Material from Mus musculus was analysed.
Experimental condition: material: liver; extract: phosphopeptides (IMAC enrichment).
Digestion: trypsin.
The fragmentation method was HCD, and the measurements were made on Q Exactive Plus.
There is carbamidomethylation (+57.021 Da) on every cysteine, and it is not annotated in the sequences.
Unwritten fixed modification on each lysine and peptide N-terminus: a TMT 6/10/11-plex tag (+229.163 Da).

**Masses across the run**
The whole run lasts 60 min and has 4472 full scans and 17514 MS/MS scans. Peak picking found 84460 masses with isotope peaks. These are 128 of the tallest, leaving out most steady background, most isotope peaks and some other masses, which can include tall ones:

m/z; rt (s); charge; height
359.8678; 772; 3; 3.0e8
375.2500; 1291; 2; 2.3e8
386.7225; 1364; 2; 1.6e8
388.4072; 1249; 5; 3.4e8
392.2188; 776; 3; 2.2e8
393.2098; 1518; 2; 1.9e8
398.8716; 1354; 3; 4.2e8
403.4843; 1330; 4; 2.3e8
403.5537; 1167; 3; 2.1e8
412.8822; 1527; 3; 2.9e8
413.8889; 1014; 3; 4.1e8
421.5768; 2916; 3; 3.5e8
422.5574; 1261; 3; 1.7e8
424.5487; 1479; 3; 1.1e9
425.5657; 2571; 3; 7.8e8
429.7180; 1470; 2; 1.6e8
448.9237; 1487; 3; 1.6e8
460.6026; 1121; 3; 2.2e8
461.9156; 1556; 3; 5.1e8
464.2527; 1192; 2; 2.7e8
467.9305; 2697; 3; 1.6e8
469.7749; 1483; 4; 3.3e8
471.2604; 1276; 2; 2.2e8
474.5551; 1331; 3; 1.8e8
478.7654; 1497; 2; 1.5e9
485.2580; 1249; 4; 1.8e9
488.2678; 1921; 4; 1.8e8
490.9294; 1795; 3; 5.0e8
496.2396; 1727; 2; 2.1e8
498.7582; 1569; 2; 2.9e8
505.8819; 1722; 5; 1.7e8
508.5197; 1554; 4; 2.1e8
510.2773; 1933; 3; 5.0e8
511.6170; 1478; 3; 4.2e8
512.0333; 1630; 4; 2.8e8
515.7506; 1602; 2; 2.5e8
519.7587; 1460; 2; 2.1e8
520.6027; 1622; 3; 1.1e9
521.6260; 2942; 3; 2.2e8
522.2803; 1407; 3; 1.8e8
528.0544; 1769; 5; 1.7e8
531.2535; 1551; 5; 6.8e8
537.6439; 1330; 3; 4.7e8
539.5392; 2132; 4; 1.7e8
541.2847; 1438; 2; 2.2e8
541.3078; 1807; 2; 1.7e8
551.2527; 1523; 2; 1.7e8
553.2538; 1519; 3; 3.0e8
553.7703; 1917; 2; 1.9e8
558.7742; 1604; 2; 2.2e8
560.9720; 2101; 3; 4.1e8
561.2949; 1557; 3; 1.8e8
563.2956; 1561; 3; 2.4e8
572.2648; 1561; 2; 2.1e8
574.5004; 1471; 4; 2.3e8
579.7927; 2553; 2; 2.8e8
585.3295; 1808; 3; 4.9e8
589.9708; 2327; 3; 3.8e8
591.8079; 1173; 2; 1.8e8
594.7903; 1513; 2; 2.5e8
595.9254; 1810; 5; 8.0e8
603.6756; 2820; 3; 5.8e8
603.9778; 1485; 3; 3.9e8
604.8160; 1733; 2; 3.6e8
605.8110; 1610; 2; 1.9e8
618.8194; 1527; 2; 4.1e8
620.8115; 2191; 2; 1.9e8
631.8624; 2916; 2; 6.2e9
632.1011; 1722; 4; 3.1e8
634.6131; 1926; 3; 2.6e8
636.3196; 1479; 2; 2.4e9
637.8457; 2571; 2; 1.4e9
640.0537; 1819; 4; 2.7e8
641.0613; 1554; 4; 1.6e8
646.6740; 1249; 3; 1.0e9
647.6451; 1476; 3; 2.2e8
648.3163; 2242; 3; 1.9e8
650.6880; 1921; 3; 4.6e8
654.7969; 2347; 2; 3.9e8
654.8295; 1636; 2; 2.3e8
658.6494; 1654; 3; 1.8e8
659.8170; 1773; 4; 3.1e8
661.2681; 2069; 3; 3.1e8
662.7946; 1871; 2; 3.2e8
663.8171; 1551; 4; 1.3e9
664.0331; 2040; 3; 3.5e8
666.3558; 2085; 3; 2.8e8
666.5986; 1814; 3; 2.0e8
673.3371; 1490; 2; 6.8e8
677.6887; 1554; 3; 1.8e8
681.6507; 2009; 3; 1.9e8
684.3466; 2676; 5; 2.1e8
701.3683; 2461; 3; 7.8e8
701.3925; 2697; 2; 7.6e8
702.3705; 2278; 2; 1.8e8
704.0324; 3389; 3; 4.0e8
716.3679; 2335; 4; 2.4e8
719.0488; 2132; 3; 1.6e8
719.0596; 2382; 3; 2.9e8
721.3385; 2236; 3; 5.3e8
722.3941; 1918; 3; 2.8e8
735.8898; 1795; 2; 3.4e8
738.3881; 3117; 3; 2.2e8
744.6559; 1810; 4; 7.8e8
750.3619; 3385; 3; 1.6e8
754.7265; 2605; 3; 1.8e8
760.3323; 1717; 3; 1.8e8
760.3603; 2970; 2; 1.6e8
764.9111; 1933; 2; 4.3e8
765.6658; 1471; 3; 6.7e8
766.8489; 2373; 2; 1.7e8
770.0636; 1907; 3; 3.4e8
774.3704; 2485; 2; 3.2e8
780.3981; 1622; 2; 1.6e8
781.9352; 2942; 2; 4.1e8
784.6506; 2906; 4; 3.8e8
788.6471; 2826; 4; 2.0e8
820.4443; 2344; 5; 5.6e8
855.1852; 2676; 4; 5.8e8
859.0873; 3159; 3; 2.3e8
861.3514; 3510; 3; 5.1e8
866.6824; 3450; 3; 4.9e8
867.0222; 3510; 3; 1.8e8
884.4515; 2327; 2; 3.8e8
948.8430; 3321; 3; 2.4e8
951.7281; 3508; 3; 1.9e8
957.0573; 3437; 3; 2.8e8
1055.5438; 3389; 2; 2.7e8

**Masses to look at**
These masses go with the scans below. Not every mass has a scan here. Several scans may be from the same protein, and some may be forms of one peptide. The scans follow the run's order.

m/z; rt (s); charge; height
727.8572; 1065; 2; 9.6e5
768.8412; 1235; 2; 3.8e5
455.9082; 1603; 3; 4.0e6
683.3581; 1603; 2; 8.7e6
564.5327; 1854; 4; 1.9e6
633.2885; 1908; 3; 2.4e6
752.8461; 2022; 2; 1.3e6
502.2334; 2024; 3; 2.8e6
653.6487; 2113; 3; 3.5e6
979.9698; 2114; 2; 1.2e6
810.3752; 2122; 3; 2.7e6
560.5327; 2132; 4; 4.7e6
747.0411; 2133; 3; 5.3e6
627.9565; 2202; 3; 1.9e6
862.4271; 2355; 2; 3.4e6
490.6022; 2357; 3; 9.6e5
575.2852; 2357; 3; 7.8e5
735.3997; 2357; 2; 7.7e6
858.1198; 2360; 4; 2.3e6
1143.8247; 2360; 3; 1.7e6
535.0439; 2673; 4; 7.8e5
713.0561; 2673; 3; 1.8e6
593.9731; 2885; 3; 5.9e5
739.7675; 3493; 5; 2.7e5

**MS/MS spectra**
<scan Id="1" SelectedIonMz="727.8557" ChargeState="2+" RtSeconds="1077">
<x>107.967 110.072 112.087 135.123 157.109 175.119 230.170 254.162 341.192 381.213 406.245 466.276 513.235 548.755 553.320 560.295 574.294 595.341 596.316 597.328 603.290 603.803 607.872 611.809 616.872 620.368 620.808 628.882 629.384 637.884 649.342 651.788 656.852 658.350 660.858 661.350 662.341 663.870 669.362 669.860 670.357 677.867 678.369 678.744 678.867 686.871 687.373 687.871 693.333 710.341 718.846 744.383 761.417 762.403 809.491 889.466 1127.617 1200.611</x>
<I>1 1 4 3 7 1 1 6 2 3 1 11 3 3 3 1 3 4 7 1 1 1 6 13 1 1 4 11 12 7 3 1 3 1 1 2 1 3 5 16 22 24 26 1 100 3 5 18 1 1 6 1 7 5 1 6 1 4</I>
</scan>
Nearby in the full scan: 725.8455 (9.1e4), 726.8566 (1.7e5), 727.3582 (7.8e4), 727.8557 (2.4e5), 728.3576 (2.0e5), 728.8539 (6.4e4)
Peak annotations: -
Proposed sequence: no peptide assigned

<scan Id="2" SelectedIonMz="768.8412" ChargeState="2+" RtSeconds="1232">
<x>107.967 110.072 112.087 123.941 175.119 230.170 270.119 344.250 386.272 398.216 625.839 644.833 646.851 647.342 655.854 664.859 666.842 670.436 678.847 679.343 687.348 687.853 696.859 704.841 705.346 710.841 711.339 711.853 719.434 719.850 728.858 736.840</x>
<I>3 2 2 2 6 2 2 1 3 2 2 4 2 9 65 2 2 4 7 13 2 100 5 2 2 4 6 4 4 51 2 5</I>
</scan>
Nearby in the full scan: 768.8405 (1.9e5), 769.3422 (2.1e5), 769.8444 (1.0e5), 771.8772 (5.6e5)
Peak annotations:
175.119 y1
386.272 b1
719.850 prec-H3PO4²⁺
736.840 prec-CH4SO²⁺
112.087 immonium R-NH3
230.170 whole tag
Proposed sequence: RVS(+79.97)EM(+15.99)EM(+15.99)ASR [40%]; RVSEM(+15.99)EM(+15.99)AS(+79.97)R [20%]; other [40%]
Source protein: Fibulin-2 (Fbln2, P37889), if the peptide is right

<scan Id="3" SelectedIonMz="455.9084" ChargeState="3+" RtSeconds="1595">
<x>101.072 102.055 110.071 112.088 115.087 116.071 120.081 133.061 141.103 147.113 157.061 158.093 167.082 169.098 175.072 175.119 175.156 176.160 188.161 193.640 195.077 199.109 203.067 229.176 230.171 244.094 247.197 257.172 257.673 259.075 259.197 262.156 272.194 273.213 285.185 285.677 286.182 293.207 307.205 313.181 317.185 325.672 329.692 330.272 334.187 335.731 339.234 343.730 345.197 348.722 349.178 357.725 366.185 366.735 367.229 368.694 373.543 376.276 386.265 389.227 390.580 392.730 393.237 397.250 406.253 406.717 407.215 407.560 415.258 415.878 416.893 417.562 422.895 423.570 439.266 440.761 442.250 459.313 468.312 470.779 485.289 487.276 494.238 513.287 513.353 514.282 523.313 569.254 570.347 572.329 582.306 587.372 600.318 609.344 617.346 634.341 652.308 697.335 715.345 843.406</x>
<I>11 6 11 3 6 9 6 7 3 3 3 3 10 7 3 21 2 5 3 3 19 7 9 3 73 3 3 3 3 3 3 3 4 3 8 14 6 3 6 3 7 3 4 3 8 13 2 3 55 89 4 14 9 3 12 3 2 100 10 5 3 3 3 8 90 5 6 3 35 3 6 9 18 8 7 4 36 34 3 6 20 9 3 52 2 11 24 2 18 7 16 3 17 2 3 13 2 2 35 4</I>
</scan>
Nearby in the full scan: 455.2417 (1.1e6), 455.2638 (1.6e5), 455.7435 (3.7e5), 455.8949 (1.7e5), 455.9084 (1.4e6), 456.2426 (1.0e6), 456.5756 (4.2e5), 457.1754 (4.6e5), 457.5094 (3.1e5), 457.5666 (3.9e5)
Peak annotations:
376.276 y1
523.313 y2
262.156 y2²⁺
345.197 b1
442.250 b2
513.287 b3
600.318 b4
715.345 b5
843.406 b6
459.313 y2-CH4SO
587.372 y3-CH4SO
634.341 y3-NH3
582.306 b4-H2O
697.335 b5-H2O
485.289 a3
572.329 a4
101.072 immonium Q
230.171 whole tag
Proposed sequence: DPASDQM(+15.99)K [99%]
Source protein: Catalase (Cat, P24270)

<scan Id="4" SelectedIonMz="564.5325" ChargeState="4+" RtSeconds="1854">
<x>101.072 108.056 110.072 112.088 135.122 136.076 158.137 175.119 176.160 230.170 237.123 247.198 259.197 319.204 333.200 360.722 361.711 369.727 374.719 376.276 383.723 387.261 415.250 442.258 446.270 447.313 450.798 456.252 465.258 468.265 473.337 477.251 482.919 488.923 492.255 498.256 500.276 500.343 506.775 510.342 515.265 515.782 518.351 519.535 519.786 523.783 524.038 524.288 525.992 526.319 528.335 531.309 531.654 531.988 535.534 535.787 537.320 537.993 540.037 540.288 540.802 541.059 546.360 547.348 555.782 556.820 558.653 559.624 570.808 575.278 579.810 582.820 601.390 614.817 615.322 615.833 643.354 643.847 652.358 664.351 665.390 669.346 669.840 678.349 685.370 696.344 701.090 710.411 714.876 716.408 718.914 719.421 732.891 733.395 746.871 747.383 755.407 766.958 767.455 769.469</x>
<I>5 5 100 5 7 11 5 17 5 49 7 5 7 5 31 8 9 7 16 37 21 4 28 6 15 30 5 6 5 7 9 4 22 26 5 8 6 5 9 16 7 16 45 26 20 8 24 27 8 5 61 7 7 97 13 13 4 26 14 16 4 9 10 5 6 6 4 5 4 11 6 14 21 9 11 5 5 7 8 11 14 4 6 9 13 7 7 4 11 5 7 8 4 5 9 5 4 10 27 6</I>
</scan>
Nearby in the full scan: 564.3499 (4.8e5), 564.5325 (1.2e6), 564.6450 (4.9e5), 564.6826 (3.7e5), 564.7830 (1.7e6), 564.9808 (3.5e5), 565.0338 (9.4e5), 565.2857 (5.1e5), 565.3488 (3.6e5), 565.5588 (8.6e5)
Peak annotations:
376.276 y1
447.313 y2
518.351 y3
415.250 b2
528.335 b3
665.390 b4
333.200 b4²⁺
383.723 b5²⁺
465.258 b6²⁺
515.782 b7²⁺
579.810 b8²⁺
615.322 b9²⁺
601.390 y4-CH4SO
614.817 y10-H3PO4²⁺
696.344 y11-H3PO4²⁺
374.719 b5-H2O²⁺
456.252 b6-H2O²⁺
506.775 b7-H2O²⁺
570.808 b8-H2O²⁺
678.349 b11-H3PO4²⁺
746.871 b12-H3PO4²⁺
387.261 a2
500.343 a3
540.037 prec-H3PO4⁴⁺
515.265 int(IHTY)
101.072 immonium Q
110.072 immonium H
136.076 immonium Y
230.170 whole tag
540.288 prec-H3PO4⁴⁺ M+1
Proposed sequence: NAIHTYTQAGS(+79.97)HM(+15.99)AAK [75%]; NAIHT(+79.97)YTQAGSHM(+15.99)AAK [10%]; NAIHTYT(+79.97)QAGSHM(+15.99)AAK [10%]
Source protein: Catalase (Cat, P24270)

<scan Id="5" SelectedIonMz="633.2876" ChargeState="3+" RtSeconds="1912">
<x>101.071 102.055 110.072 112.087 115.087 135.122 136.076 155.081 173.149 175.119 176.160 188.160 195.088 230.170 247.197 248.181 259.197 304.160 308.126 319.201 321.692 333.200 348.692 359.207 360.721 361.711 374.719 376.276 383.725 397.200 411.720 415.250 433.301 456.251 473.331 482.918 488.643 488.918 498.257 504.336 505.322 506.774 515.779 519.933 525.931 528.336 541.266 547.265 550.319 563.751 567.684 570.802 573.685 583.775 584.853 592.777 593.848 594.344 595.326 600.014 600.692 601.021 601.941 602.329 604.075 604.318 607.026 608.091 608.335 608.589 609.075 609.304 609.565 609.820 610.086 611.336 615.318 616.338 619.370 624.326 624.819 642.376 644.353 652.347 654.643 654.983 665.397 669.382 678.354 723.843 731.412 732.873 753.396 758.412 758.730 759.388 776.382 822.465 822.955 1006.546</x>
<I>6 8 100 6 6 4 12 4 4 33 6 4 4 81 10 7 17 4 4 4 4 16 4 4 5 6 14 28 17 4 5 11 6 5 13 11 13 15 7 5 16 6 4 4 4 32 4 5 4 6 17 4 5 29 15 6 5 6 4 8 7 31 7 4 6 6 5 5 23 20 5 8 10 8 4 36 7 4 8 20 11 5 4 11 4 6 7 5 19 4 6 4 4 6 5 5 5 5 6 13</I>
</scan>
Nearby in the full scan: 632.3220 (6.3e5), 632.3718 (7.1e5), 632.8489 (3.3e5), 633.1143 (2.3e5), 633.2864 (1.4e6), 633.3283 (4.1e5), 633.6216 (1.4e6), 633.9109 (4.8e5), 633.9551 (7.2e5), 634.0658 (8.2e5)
Peak annotations:
308.126 y3
415.250 b2
528.336 b3
665.397 b4
333.200 b4²⁺
374.719 b5-H3PO4²⁺
456.251 b6-H3PO4²⁺
506.774 b7-H3PO4²⁺
570.802 b8-H3PO4²⁺
678.354 b11-H3PO4²⁺
101.071 immonium Q
110.072 immonium H
136.076 immonium Y
230.170 whole tag
Proposed sequence: NAIHT(+79.97)YTQAGSHM(+15.99)AA [85%]; NAIHTYTQAGS(+79.97)HM(+15.99)AA [5%]
Source protein: Catalase (Cat, P24270)

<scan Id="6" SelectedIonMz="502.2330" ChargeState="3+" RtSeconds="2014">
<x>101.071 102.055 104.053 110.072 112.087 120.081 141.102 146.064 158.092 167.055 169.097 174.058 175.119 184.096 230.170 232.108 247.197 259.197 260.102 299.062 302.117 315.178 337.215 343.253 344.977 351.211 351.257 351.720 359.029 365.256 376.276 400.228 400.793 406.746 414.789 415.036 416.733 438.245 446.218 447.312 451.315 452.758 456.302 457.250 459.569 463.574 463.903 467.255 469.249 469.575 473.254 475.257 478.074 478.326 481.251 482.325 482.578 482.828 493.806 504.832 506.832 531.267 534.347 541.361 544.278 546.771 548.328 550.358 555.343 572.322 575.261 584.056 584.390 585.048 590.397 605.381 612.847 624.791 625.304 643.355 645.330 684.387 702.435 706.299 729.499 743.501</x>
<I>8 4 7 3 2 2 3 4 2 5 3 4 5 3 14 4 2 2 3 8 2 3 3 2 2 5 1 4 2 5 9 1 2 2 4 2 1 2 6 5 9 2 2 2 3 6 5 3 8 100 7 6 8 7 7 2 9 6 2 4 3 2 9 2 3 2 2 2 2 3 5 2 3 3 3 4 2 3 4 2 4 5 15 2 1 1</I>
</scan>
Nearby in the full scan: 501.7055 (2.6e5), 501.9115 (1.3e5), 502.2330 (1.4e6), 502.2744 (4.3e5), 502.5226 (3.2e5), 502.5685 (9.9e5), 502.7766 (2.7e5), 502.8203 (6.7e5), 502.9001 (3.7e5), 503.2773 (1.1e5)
Peak annotations:
175.119 y1
351.211 b4²⁺
416.733 b5²⁺
481.251 b6²⁺
546.771 b7²⁺
158.092 y1-NH3
315.178 y3-H3PO4
446.218 y4-H3PO4
575.261 y5-H3PO4
706.299 y6-H3PO4
555.343 b3-NH3
684.387 b4-NH3
469.575 prec-H3PO4³⁺
102.055 immonium E
104.053 immonium M
112.087 immonium R-NH3
230.170 whole tag
Proposed sequence: RVSEMEMAS(+79.97)R [98%]
Source protein: Fibulin-2 (Fbln2, P37889)

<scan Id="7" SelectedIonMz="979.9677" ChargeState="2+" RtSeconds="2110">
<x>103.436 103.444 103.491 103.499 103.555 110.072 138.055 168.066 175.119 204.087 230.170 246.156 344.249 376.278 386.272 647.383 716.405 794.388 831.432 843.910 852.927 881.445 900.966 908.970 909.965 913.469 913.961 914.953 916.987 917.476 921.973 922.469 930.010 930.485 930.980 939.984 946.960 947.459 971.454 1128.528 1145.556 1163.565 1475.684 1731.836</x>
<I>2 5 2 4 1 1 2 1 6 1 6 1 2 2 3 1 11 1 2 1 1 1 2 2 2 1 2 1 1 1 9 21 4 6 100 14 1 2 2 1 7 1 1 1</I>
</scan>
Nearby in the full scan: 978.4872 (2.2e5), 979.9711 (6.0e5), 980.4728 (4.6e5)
Peak annotations:
175.119 y1
716.405 y6
831.432 y7
1145.556 y10
386.272 b1
647.383 b3
1128.528 y10-NH3
1475.684 y13-H3PO4
794.388 b12-H3PO4²⁺
930.980 prec-H3PO4²⁺
971.454 prec-NH3²⁺
230.170 whole tag
Proposed sequence: RFNS(+79.97)ANEDNVTQVR [99%]
Source protein: Catalase (Cat, P24270)

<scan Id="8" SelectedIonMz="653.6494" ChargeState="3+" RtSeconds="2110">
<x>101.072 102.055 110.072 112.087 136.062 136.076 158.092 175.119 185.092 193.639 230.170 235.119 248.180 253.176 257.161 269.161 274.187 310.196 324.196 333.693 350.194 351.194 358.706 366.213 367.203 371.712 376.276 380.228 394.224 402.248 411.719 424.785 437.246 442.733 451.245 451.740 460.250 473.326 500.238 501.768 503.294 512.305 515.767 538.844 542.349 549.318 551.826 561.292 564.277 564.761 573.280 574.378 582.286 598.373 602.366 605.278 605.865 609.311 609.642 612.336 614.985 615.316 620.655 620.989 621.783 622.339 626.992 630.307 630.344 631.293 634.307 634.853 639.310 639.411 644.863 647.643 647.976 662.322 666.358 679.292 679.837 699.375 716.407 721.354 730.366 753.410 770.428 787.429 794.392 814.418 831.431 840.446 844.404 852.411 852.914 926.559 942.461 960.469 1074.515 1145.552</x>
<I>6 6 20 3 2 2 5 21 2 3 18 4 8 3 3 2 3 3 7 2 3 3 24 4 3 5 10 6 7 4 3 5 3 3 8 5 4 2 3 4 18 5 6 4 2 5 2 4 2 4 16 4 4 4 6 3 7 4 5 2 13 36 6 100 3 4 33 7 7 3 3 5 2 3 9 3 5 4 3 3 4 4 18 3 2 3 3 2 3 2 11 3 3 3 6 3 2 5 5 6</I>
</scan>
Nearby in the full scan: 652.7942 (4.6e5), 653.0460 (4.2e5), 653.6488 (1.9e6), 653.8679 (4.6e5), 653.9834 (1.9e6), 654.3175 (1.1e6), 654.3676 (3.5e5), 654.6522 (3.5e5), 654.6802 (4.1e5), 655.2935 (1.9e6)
Same neutral mass as scan 7, in a different charge state and at about the same time. Recurring here: that scan's y1, y6, y7 and y10.
Peak annotations:
175.119 y1
274.187 y2
402.248 y3
503.294 y4
602.366 y5
716.407 y6
358.706 y6²⁺
831.431 y7
960.469 y8
1074.515 y9
1145.552 y10
573.280 y10²⁺
193.639 b1²⁺
324.196 b3²⁺
500.238 b6²⁺
564.761 b7²⁺
679.292 b9²⁺
158.092 y1-NH3
257.161 y2-NH3
699.375 y6-NH3
350.194 y6-NH3²⁺
942.461 y8-H2O
564.277 y10-H2O²⁺
394.224 b5-H3PO4²⁺
451.245 b6-H3PO4²⁺
515.767 b7-H3PO4²⁺
630.307 b9-H3PO4²⁺
679.837 b10-H3PO4²⁺
730.366 b11-H3PO4²⁺
794.392 b12-H3PO4²⁺
620.989 prec-H3PO4³⁺
647.643 prec-H2O³⁺
647.976 prec-NH3³⁺
101.072 immonium Q
102.055 immonium E
112.087 immonium R-NH3
230.170 whole tag
Proposed sequence: RFNS(+79.97)ANEDNVTQVR [99%]
Source protein: Catalase (Cat, P24270)

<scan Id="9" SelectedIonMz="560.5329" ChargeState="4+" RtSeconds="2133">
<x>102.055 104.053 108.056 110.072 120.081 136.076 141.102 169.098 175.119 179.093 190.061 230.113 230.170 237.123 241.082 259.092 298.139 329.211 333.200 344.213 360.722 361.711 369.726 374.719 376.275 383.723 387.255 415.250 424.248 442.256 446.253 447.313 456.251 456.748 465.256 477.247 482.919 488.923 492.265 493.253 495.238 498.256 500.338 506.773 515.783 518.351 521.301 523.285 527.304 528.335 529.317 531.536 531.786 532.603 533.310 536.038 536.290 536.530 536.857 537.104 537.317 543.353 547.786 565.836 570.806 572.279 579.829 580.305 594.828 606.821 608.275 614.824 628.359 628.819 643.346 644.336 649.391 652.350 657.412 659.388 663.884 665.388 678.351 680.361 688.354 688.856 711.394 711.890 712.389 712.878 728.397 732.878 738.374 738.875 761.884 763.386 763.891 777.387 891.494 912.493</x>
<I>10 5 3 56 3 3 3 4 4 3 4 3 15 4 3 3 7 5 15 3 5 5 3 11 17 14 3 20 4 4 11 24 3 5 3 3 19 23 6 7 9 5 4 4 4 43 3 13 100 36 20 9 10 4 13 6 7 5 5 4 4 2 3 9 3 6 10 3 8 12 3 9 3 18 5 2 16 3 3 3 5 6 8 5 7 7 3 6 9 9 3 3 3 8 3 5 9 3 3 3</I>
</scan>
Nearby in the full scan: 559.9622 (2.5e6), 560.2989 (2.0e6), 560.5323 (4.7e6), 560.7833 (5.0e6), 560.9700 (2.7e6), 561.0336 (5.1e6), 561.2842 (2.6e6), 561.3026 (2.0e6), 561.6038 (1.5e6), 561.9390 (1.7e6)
Compared with scan 5, this peptide measures about 341.26 Da heavier. Shared peaks include that scan's b2, b3, b4 and b4²⁺. Moved by the same mass: scan 5's y3 to 649.391 (y4 here).
Peak annotations:
376.275 y1
447.313 y2
518.351 y3
649.391 y4
344.213 b1
415.250 b2
528.335 b3
665.388 b4
333.200 b4²⁺
383.723 b5²⁺
465.256 b6²⁺
515.783 b7²⁺
492.265 y8-H3PO4²⁺
688.354 y11-H3PO4²⁺
738.875 y12-H3PO4²⁺
374.719 b5-H2O²⁺
456.251 b6-H2O²⁺
506.773 b7-H2O²⁺
570.806 b8-H2O²⁺
678.351 b11-H3PO4²⁺
387.255 a2
500.338 a3
536.038 prec-H3PO4⁴⁺
104.053 immonium M
110.072 immonium H
136.076 immonium Y
230.170 whole tag
536.290 prec-H3PO4⁴⁺ M+1
688.856 y11-H3PO4²⁺ M+1
Proposed sequence: NAIHTYTQAGS(+79.97)HMAAK [85%]; NAIHTYT(+79.97)QAGSHMAAK [10%]
Source protein: Catalase (Cat, P24270)

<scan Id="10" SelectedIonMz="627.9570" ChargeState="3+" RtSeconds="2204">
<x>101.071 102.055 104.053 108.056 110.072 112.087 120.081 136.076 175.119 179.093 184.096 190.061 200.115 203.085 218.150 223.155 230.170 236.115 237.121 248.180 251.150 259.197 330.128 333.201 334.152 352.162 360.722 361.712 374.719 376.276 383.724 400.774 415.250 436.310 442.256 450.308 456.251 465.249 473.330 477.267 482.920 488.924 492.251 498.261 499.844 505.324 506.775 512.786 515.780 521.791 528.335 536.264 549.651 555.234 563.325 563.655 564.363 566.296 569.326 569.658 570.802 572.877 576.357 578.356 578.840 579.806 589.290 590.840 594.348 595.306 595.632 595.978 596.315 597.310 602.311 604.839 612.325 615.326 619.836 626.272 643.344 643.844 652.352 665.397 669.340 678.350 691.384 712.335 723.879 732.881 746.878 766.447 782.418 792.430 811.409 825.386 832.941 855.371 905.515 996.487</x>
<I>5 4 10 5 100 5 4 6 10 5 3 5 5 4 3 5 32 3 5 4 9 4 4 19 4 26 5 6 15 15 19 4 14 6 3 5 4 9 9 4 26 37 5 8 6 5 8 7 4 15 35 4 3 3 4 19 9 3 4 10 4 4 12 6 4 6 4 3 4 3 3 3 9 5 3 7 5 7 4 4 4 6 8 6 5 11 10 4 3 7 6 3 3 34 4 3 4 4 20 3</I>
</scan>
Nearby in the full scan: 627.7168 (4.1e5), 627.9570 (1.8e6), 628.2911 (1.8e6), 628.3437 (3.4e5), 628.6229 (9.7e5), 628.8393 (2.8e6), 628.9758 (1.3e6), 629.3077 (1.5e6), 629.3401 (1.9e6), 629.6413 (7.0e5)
Compared with scan 5, the neutral mass is about 15.99 Da lighter. Shared peaks include that scan's b2, b3, b4 and b4²⁺.
Peak annotations:
415.250 b2
528.335 b3
665.397 b4
333.201 b4²⁺
766.447 b5
383.724 b5²⁺
465.249 b6²⁺
515.780 b7²⁺
579.806 b8²⁺
615.326 b9²⁺
643.844 b10²⁺
555.234 y6-H3PO4
626.272 y7-H3PO4
855.371 y9-H3PO4
374.719 b5-H2O²⁺
456.251 b6-H2O²⁺
506.775 b7-H2O²⁺
570.802 b8-H2O²⁺
678.350 b11-H3PO4²⁺
746.878 b12-H3PO4²⁺
595.306 prec-H3PO4³⁺
101.071 immonium Q
104.053 immonium M
110.072 immonium H
136.076 immonium Y
230.170 whole tag
Proposed sequence: NAIHTYTQAGS(+79.97)HMAA [99%]
Source protein: Catalase (Cat, P24270)

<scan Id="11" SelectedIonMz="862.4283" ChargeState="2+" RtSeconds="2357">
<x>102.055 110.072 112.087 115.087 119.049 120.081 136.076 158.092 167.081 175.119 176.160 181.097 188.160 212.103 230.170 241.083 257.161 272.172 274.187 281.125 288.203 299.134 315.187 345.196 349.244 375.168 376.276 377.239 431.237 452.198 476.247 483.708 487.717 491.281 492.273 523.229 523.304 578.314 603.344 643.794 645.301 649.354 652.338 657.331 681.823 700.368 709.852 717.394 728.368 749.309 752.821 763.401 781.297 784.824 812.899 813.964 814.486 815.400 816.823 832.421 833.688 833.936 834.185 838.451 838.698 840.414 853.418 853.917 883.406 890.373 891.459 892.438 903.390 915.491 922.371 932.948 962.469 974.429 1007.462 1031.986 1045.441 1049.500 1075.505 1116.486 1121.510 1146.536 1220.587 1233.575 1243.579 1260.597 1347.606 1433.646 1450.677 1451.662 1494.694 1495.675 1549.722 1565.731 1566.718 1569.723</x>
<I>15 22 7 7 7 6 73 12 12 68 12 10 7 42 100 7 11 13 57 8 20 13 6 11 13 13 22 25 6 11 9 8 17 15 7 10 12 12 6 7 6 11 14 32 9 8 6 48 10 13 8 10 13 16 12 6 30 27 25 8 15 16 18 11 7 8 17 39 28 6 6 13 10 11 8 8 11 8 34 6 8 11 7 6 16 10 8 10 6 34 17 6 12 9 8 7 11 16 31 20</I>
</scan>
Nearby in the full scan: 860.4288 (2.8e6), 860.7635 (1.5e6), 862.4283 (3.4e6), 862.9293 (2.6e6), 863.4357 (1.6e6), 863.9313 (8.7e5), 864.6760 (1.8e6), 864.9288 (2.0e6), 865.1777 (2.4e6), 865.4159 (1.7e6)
Peak annotations:
175.119 y1
274.187 y2
603.344 y5
717.394 y6
832.421 y7
1075.505 y9
1146.536 y10
1233.575 y11
1347.606 y12
377.239 b1
491.281 b2
578.314 b3
649.354 b4
763.401 b5
892.438 b6
1007.462 b7
1121.510 b8
1220.587 b9
1450.677 b11
1549.722 b12
158.092 y1-NH3
257.161 y2-NH3
700.368 y6-NH3
815.400 y7-NH3
1433.646 b11-NH3
349.244 a1
853.418 prec-H2O²⁺
853.917 prec-NH3²⁺
102.055 immonium E
112.087 immonium R-NH3
120.081 immonium F
230.170 whole tag
Proposed sequence: FNSANEDNVTQ(+0.98)VR [98%]
Source protein: Catalase (Cat, P24270)

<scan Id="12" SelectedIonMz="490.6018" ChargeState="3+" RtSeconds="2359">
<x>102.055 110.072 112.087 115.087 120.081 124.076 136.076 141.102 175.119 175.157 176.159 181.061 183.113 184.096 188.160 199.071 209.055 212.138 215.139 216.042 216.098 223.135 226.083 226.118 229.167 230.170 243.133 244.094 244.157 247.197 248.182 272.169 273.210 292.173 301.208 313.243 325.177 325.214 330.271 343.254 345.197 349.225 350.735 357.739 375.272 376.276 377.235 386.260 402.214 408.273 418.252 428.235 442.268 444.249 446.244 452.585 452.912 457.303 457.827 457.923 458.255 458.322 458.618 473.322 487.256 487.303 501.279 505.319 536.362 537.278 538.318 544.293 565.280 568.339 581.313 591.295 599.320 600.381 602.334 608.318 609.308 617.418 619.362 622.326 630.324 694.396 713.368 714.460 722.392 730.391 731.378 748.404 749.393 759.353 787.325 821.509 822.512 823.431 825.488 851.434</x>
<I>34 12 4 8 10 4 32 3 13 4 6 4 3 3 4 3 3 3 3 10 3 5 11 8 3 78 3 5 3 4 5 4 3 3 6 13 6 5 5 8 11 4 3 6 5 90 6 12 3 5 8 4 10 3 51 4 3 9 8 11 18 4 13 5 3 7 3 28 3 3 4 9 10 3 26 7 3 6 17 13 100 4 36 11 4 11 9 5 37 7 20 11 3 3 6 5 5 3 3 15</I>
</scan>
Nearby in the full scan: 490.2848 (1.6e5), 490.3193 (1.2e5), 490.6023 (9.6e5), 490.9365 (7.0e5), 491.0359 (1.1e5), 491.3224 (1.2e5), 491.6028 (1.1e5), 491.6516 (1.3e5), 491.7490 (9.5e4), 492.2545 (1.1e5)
Peak annotations:
376.276 y1
505.319 y2
619.362 y3
748.404 y4
345.197 b1
446.244 b2
609.308 b3
722.392 b4
851.434 b5
487.303 y2-H2O
244.157 y2-H2O²⁺
602.334 y3-NH3
730.391 y4-H2O
731.378 y4-NH3
428.235 b2-H2O
591.295 b3-H2O
418.252 a2
581.313 a3
694.396 a4
215.139 int(LE-CO)
216.098 int(EN-CO)
226.083 int(EN-H2O)
243.133 int(LE)
244.094 int(EN)
102.055 immonium E
136.076 immonium Y
230.170 whole tag
Proposed sequence: DTYLENEK [99%]
Source protein: Dolichyl-diphosphooligosaccharide--protein glycosyltransferase subunit 1 (Rpn1, Q91YQ5)

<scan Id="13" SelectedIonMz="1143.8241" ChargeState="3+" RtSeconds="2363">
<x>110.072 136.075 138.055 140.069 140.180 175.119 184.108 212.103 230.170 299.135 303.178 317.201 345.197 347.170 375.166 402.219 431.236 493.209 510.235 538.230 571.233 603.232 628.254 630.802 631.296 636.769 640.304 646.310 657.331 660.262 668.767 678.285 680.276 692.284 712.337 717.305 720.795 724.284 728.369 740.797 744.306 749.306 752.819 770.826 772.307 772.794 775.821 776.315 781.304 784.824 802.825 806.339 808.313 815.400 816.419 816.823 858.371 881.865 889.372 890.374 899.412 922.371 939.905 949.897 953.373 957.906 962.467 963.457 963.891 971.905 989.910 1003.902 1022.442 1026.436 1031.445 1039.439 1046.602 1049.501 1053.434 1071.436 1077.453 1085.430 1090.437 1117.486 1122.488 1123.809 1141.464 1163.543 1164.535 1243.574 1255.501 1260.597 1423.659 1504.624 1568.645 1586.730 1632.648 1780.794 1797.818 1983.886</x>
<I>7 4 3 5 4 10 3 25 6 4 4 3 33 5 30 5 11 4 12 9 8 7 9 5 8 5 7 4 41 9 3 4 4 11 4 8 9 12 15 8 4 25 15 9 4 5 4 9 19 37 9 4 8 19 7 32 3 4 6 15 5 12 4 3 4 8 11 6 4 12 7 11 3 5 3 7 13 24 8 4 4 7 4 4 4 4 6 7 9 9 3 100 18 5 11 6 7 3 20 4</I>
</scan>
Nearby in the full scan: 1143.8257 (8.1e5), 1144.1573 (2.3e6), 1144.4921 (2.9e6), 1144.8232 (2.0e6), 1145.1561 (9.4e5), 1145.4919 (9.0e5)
Peak annotations:
175.119 y1
303.178 y2
431.236 y3
657.331 y5
728.369 y6
815.400 y7
962.467 y8
1049.501 y9
1163.543 y10
1260.597 y11
630.802 y11²⁺
1423.659 y12
712.337 y12²⁺
1586.730 y13
1797.818 y15
899.412 y15²⁺
345.197 b1
402.219 b2
646.310 b4
806.339 b5
953.373 b6
1090.437 b7
603.232 b8²⁺
724.284 b10²⁺
781.304 b12²⁺
1632.648 b13
816.823 b13²⁺
922.371 b15²⁺
1003.902 b16²⁺
1085.430 b17²⁺
640.304 y5-NH3
1243.574 y11-NH3
1780.794 y15-NH3
889.372 b6-CH4SO
1026.436 b7-CH4SO
1141.464 b8-CH4SO
1255.501 b9-CH4SO
772.794 b12-NH3²⁺
1568.645 b13-CH4SO
808.313 b13-NH3²⁺
317.201 a1
1122.488 prec-CH4SO³⁺
184.108 int(PN-CO)
212.103 int(PN)
299.135 int(PNS)
375.166 int(PNY)
538.230 int(PNYY)
110.072 immonium H
136.075 immonium Y
230.170 whole tag
Proposed sequence: DGPM(+15.99)CM(+15.99)HDNQGGAPNYYPNSFSAPEQQR [99%]
Source protein: Catalase (Cat, P24270)

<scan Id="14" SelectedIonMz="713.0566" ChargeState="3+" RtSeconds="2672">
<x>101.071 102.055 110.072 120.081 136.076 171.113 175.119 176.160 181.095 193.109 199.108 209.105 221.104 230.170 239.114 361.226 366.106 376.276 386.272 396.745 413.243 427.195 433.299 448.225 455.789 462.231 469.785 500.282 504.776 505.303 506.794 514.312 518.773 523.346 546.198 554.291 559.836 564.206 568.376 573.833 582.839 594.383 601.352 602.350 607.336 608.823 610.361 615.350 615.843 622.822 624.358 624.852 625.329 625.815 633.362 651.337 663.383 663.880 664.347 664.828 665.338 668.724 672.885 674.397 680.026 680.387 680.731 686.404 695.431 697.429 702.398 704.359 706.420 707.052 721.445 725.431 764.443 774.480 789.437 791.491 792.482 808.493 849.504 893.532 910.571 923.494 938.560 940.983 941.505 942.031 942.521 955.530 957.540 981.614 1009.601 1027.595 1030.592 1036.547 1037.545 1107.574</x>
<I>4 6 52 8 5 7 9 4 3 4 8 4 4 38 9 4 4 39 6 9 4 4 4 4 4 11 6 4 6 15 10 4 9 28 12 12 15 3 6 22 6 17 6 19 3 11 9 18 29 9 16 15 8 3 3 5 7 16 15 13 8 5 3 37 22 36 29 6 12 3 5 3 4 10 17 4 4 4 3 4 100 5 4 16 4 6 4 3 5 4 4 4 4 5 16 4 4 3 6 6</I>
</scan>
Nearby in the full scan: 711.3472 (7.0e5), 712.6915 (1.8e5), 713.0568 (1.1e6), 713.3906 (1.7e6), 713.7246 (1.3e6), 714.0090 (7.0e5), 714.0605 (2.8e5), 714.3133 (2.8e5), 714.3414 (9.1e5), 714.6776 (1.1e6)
Peak annotations:
376.276 y1
523.346 y2
594.383 y3
695.431 y4
792.482 y5
396.745 y5²⁺
893.532 y6
1030.592 y7
386.272 b1
462.231 b5²⁺
1036.547 b6
518.773 b6²⁺
1107.574 b7
554.291 b7²⁺
622.822 b8²⁺
774.480 y5-H2O
506.794 y7-H2O²⁺
568.376 b3-H3PO4
413.243 b5-H3PO4²⁺
938.560 b6-H3PO4
469.785 b6-H3PO4²⁺
1009.601 b7-H3PO4
505.303 b7-H3PO4²⁺
573.833 b8-H3PO4²⁺
624.358 b9-H3PO4²⁺
664.347 b9-H2O²⁺
664.828 b9-NH3²⁺
672.885 b10-H3PO4²⁺
707.052 prec-H2O³⁺
171.113 int(TP-CO)
199.108 int(TP)
209.105 int(AH)
221.104 int(HT-H2O)
239.114 int(HT)
101.071 immonium Q
102.055 immonium E
110.072 immonium H
120.081 immonium F
230.170 whole tag
Proposed sequence: RLS(+79.97)EQLAHTPTAFK [99%]
Source protein: Phosphatidylinositol 4-kinase beta (Pi4kb, Q8BKC8)

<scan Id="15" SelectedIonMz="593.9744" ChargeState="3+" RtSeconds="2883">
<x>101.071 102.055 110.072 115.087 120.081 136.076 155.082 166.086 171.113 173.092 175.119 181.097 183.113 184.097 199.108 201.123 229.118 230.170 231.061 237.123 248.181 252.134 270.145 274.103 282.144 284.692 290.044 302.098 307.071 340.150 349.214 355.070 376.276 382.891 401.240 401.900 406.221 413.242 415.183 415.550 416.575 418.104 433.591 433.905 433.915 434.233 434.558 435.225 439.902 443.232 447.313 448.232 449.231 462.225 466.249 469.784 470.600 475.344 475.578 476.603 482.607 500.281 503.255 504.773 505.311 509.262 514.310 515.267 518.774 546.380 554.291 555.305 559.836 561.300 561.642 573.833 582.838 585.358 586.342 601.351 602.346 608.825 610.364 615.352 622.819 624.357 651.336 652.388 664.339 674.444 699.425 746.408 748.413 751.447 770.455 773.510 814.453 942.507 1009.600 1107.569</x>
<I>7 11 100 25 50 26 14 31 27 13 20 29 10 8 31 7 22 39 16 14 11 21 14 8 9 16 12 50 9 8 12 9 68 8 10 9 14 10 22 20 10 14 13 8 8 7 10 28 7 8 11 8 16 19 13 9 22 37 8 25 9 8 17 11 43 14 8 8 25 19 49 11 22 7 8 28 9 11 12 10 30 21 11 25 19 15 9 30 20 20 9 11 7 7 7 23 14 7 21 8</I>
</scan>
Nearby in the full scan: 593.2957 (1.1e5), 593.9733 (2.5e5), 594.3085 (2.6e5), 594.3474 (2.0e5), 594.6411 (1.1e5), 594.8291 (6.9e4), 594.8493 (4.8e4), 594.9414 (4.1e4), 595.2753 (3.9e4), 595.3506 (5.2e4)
Against scan 14, the neutral mass is about 357.25 Da lighter. The peaks in common include that scan's b5²⁺, b6²⁺, b7, b7²⁺ and b8²⁺. Shifted by that mass: scan 14's y5 to 435.225 (y4 here).
Peak annotations:
166.086 y1
237.123 y2
435.225 y4
462.225 b5²⁺
518.774 b6²⁺
1107.569 b7
554.291 b7²⁺
622.819 b8²⁺
284.692 b3-H3PO4²⁺
349.214 b4-H3PO4²⁺
413.242 b5-H3PO4²⁺
469.784 b6-H3PO4²⁺
1009.600 b7-H3PO4
505.311 b7-H3PO4²⁺
573.833 b8-H3PO4²⁺
624.357 b9-H3PO4²⁺
664.339 b9-H2O²⁺
252.134 int(PTA-H2O)
270.145 int(PTA)
101.071 immonium Q
102.055 immonium E
110.072 immonium H
120.081 immonium F
230.170 whole tag
Proposed sequence: RLS(+79.97)EQLAHTPTAF [99%]
Source protein: Phosphatidylinositol 4-kinase beta (Pi4kb, Q8BKC8)

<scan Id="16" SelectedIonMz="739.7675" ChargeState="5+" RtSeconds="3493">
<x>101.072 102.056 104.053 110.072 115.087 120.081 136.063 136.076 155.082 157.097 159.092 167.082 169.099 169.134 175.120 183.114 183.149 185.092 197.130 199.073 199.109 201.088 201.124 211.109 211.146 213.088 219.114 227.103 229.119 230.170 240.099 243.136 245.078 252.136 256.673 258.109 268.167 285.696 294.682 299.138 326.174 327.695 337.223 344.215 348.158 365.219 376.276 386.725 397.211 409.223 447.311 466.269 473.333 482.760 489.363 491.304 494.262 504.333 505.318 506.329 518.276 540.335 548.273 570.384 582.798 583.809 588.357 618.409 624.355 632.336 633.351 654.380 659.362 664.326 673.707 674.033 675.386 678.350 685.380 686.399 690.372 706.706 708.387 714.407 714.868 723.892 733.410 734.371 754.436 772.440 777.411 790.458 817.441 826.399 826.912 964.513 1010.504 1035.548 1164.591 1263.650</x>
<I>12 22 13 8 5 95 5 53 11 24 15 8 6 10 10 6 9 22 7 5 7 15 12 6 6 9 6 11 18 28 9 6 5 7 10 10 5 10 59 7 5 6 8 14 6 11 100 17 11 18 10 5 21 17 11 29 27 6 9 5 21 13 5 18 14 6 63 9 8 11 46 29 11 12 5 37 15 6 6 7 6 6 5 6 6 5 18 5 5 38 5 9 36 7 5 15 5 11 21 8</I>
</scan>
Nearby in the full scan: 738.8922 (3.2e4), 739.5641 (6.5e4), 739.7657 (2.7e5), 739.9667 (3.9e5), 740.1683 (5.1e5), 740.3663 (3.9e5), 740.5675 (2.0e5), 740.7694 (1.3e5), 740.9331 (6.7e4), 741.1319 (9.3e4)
Peak annotations:
376.276 y1
491.304 y2
588.357 y3
294.682 y3²⁺
675.386 y4
772.440 y5
386.725 y5²⁺
633.351 y10²⁺
344.215 b1
540.335 b3
654.380 b4
817.441 b5
964.513 b6
1035.548 b7
1164.591 b8
1263.650 b9
754.436 y5-H2O
155.082 int(PG)
157.097 int(PS-CO)
167.082 int(PS-H2O)
169.134 int(PV-CO)
185.092 int(PS)
197.130 int(PV)
199.109 int(EP-CO)
201.088 int(AE)
201.124 int(EV-CO)
211.109 int(EV-H2O)
213.088 int(DP)
219.114 int(FA)
227.103 int(EP)
229.119 int(EV)
240.099 int(EQ-H2O)
243.136 int(IE)
252.136 int(PPG)
258.109 int(EQ)
268.167 int(PGI)
299.138 int(PSN)
348.158 int(FAE)
365.219 int(PPGI)
397.211 int(PGIE)
494.262 int(PPGIE)
101.072 immonium Q
102.056 immonium E
104.053 immonium M
120.081 immonium F
136.076 immonium Y
230.170 whole tag
Proposed sequence: NPVNYFAEVEQMAFDPSNM(+15.99)PPGIEPSPDK [70%]; NPVNYFAEVEQM(+15.99)AFDPSNMPPGIEPSPDK [20%]
Source protein: Catalase (Cat, P24270)

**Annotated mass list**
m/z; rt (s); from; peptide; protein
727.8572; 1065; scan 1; unassigned; -
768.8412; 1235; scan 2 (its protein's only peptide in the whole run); RVS(+79.97)EM(+15.99)EM(+15.99)ASR (only a guess); Fbln2, if the peptide is right (rests on one peptide)
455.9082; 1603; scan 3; DPASDQM(+15.99)K; Cat
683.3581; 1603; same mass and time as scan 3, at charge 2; DPASDQM(+15.99)K; Cat
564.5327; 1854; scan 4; NAIHTYTQAGS(+79.97)HM(+15.99)AAK (site uncertain); Cat
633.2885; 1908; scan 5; NAIHT(+79.97)YTQAGSHM(+15.99)AA (site uncertain); Cat
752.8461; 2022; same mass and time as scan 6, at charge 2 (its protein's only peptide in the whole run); RVSEMEMAS(+79.97)R; Fbln2 (rests on one peptide)
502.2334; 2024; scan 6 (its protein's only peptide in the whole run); RVSEMEMAS(+79.97)R; Fbln2 (rests on one peptide)
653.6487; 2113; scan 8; RFNS(+79.97)ANEDNVTQVR; Cat
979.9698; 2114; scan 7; RFNS(+79.97)ANEDNVTQVR; Cat
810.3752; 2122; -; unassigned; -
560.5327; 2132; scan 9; NAIHTYTQAGS(+79.97)HMAAK (site uncertain); Cat
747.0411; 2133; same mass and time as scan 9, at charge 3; NAIHTYTQAGS(+79.97)HMAAK (site uncertain); Cat
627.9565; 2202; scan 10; NAIHTYTQAGS(+79.97)HMAA; Cat
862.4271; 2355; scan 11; FNSANEDNVTQ(+0.98)VR; Cat
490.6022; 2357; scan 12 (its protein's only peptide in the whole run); DTYLENEK; Rpn1 (rests on one peptide)
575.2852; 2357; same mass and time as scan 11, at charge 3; FNSANEDNVTQ(+0.98)VR; Cat
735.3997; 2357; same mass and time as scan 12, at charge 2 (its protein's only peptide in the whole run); DTYLENEK; Rpn1 (rests on one peptide)
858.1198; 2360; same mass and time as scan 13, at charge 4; DGPM(+15.99)CM(+15.99)HDNQGGAPNYYPNSFSAPEQQR; Cat
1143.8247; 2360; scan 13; DGPM(+15.99)CM(+15.99)HDNQGGAPNYYPNSFSAPEQQR; Cat
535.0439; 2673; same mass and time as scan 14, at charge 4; RLS(+79.97)EQLAHTPTAFK; Pi4kb
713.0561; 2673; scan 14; RLS(+79.97)EQLAHTPTAFK; Pi4kb
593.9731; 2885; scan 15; RLS(+79.97)EQLAHTPTAF; Pi4kb
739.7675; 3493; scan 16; NPVNYFAEVEQMAFDPSNM(+15.99)PPGIEPSPDK (site uncertain); Cat

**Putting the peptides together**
- Scans 3, 4, 5, 7, 8, 9, 10, 11, 13 and 16: 7 peptides of Catalase (Cat, P24270). These scans cover residues 6-13, 321-349, 389-416, 431-444 and 507-522 of its 527 residues.
- Scans 14 and 15: 2 peptides of Phosphatidylinositol 4-kinase beta (Pi4kb, Q8BKC8). These scans cover residues 509-522 of its 816 residues.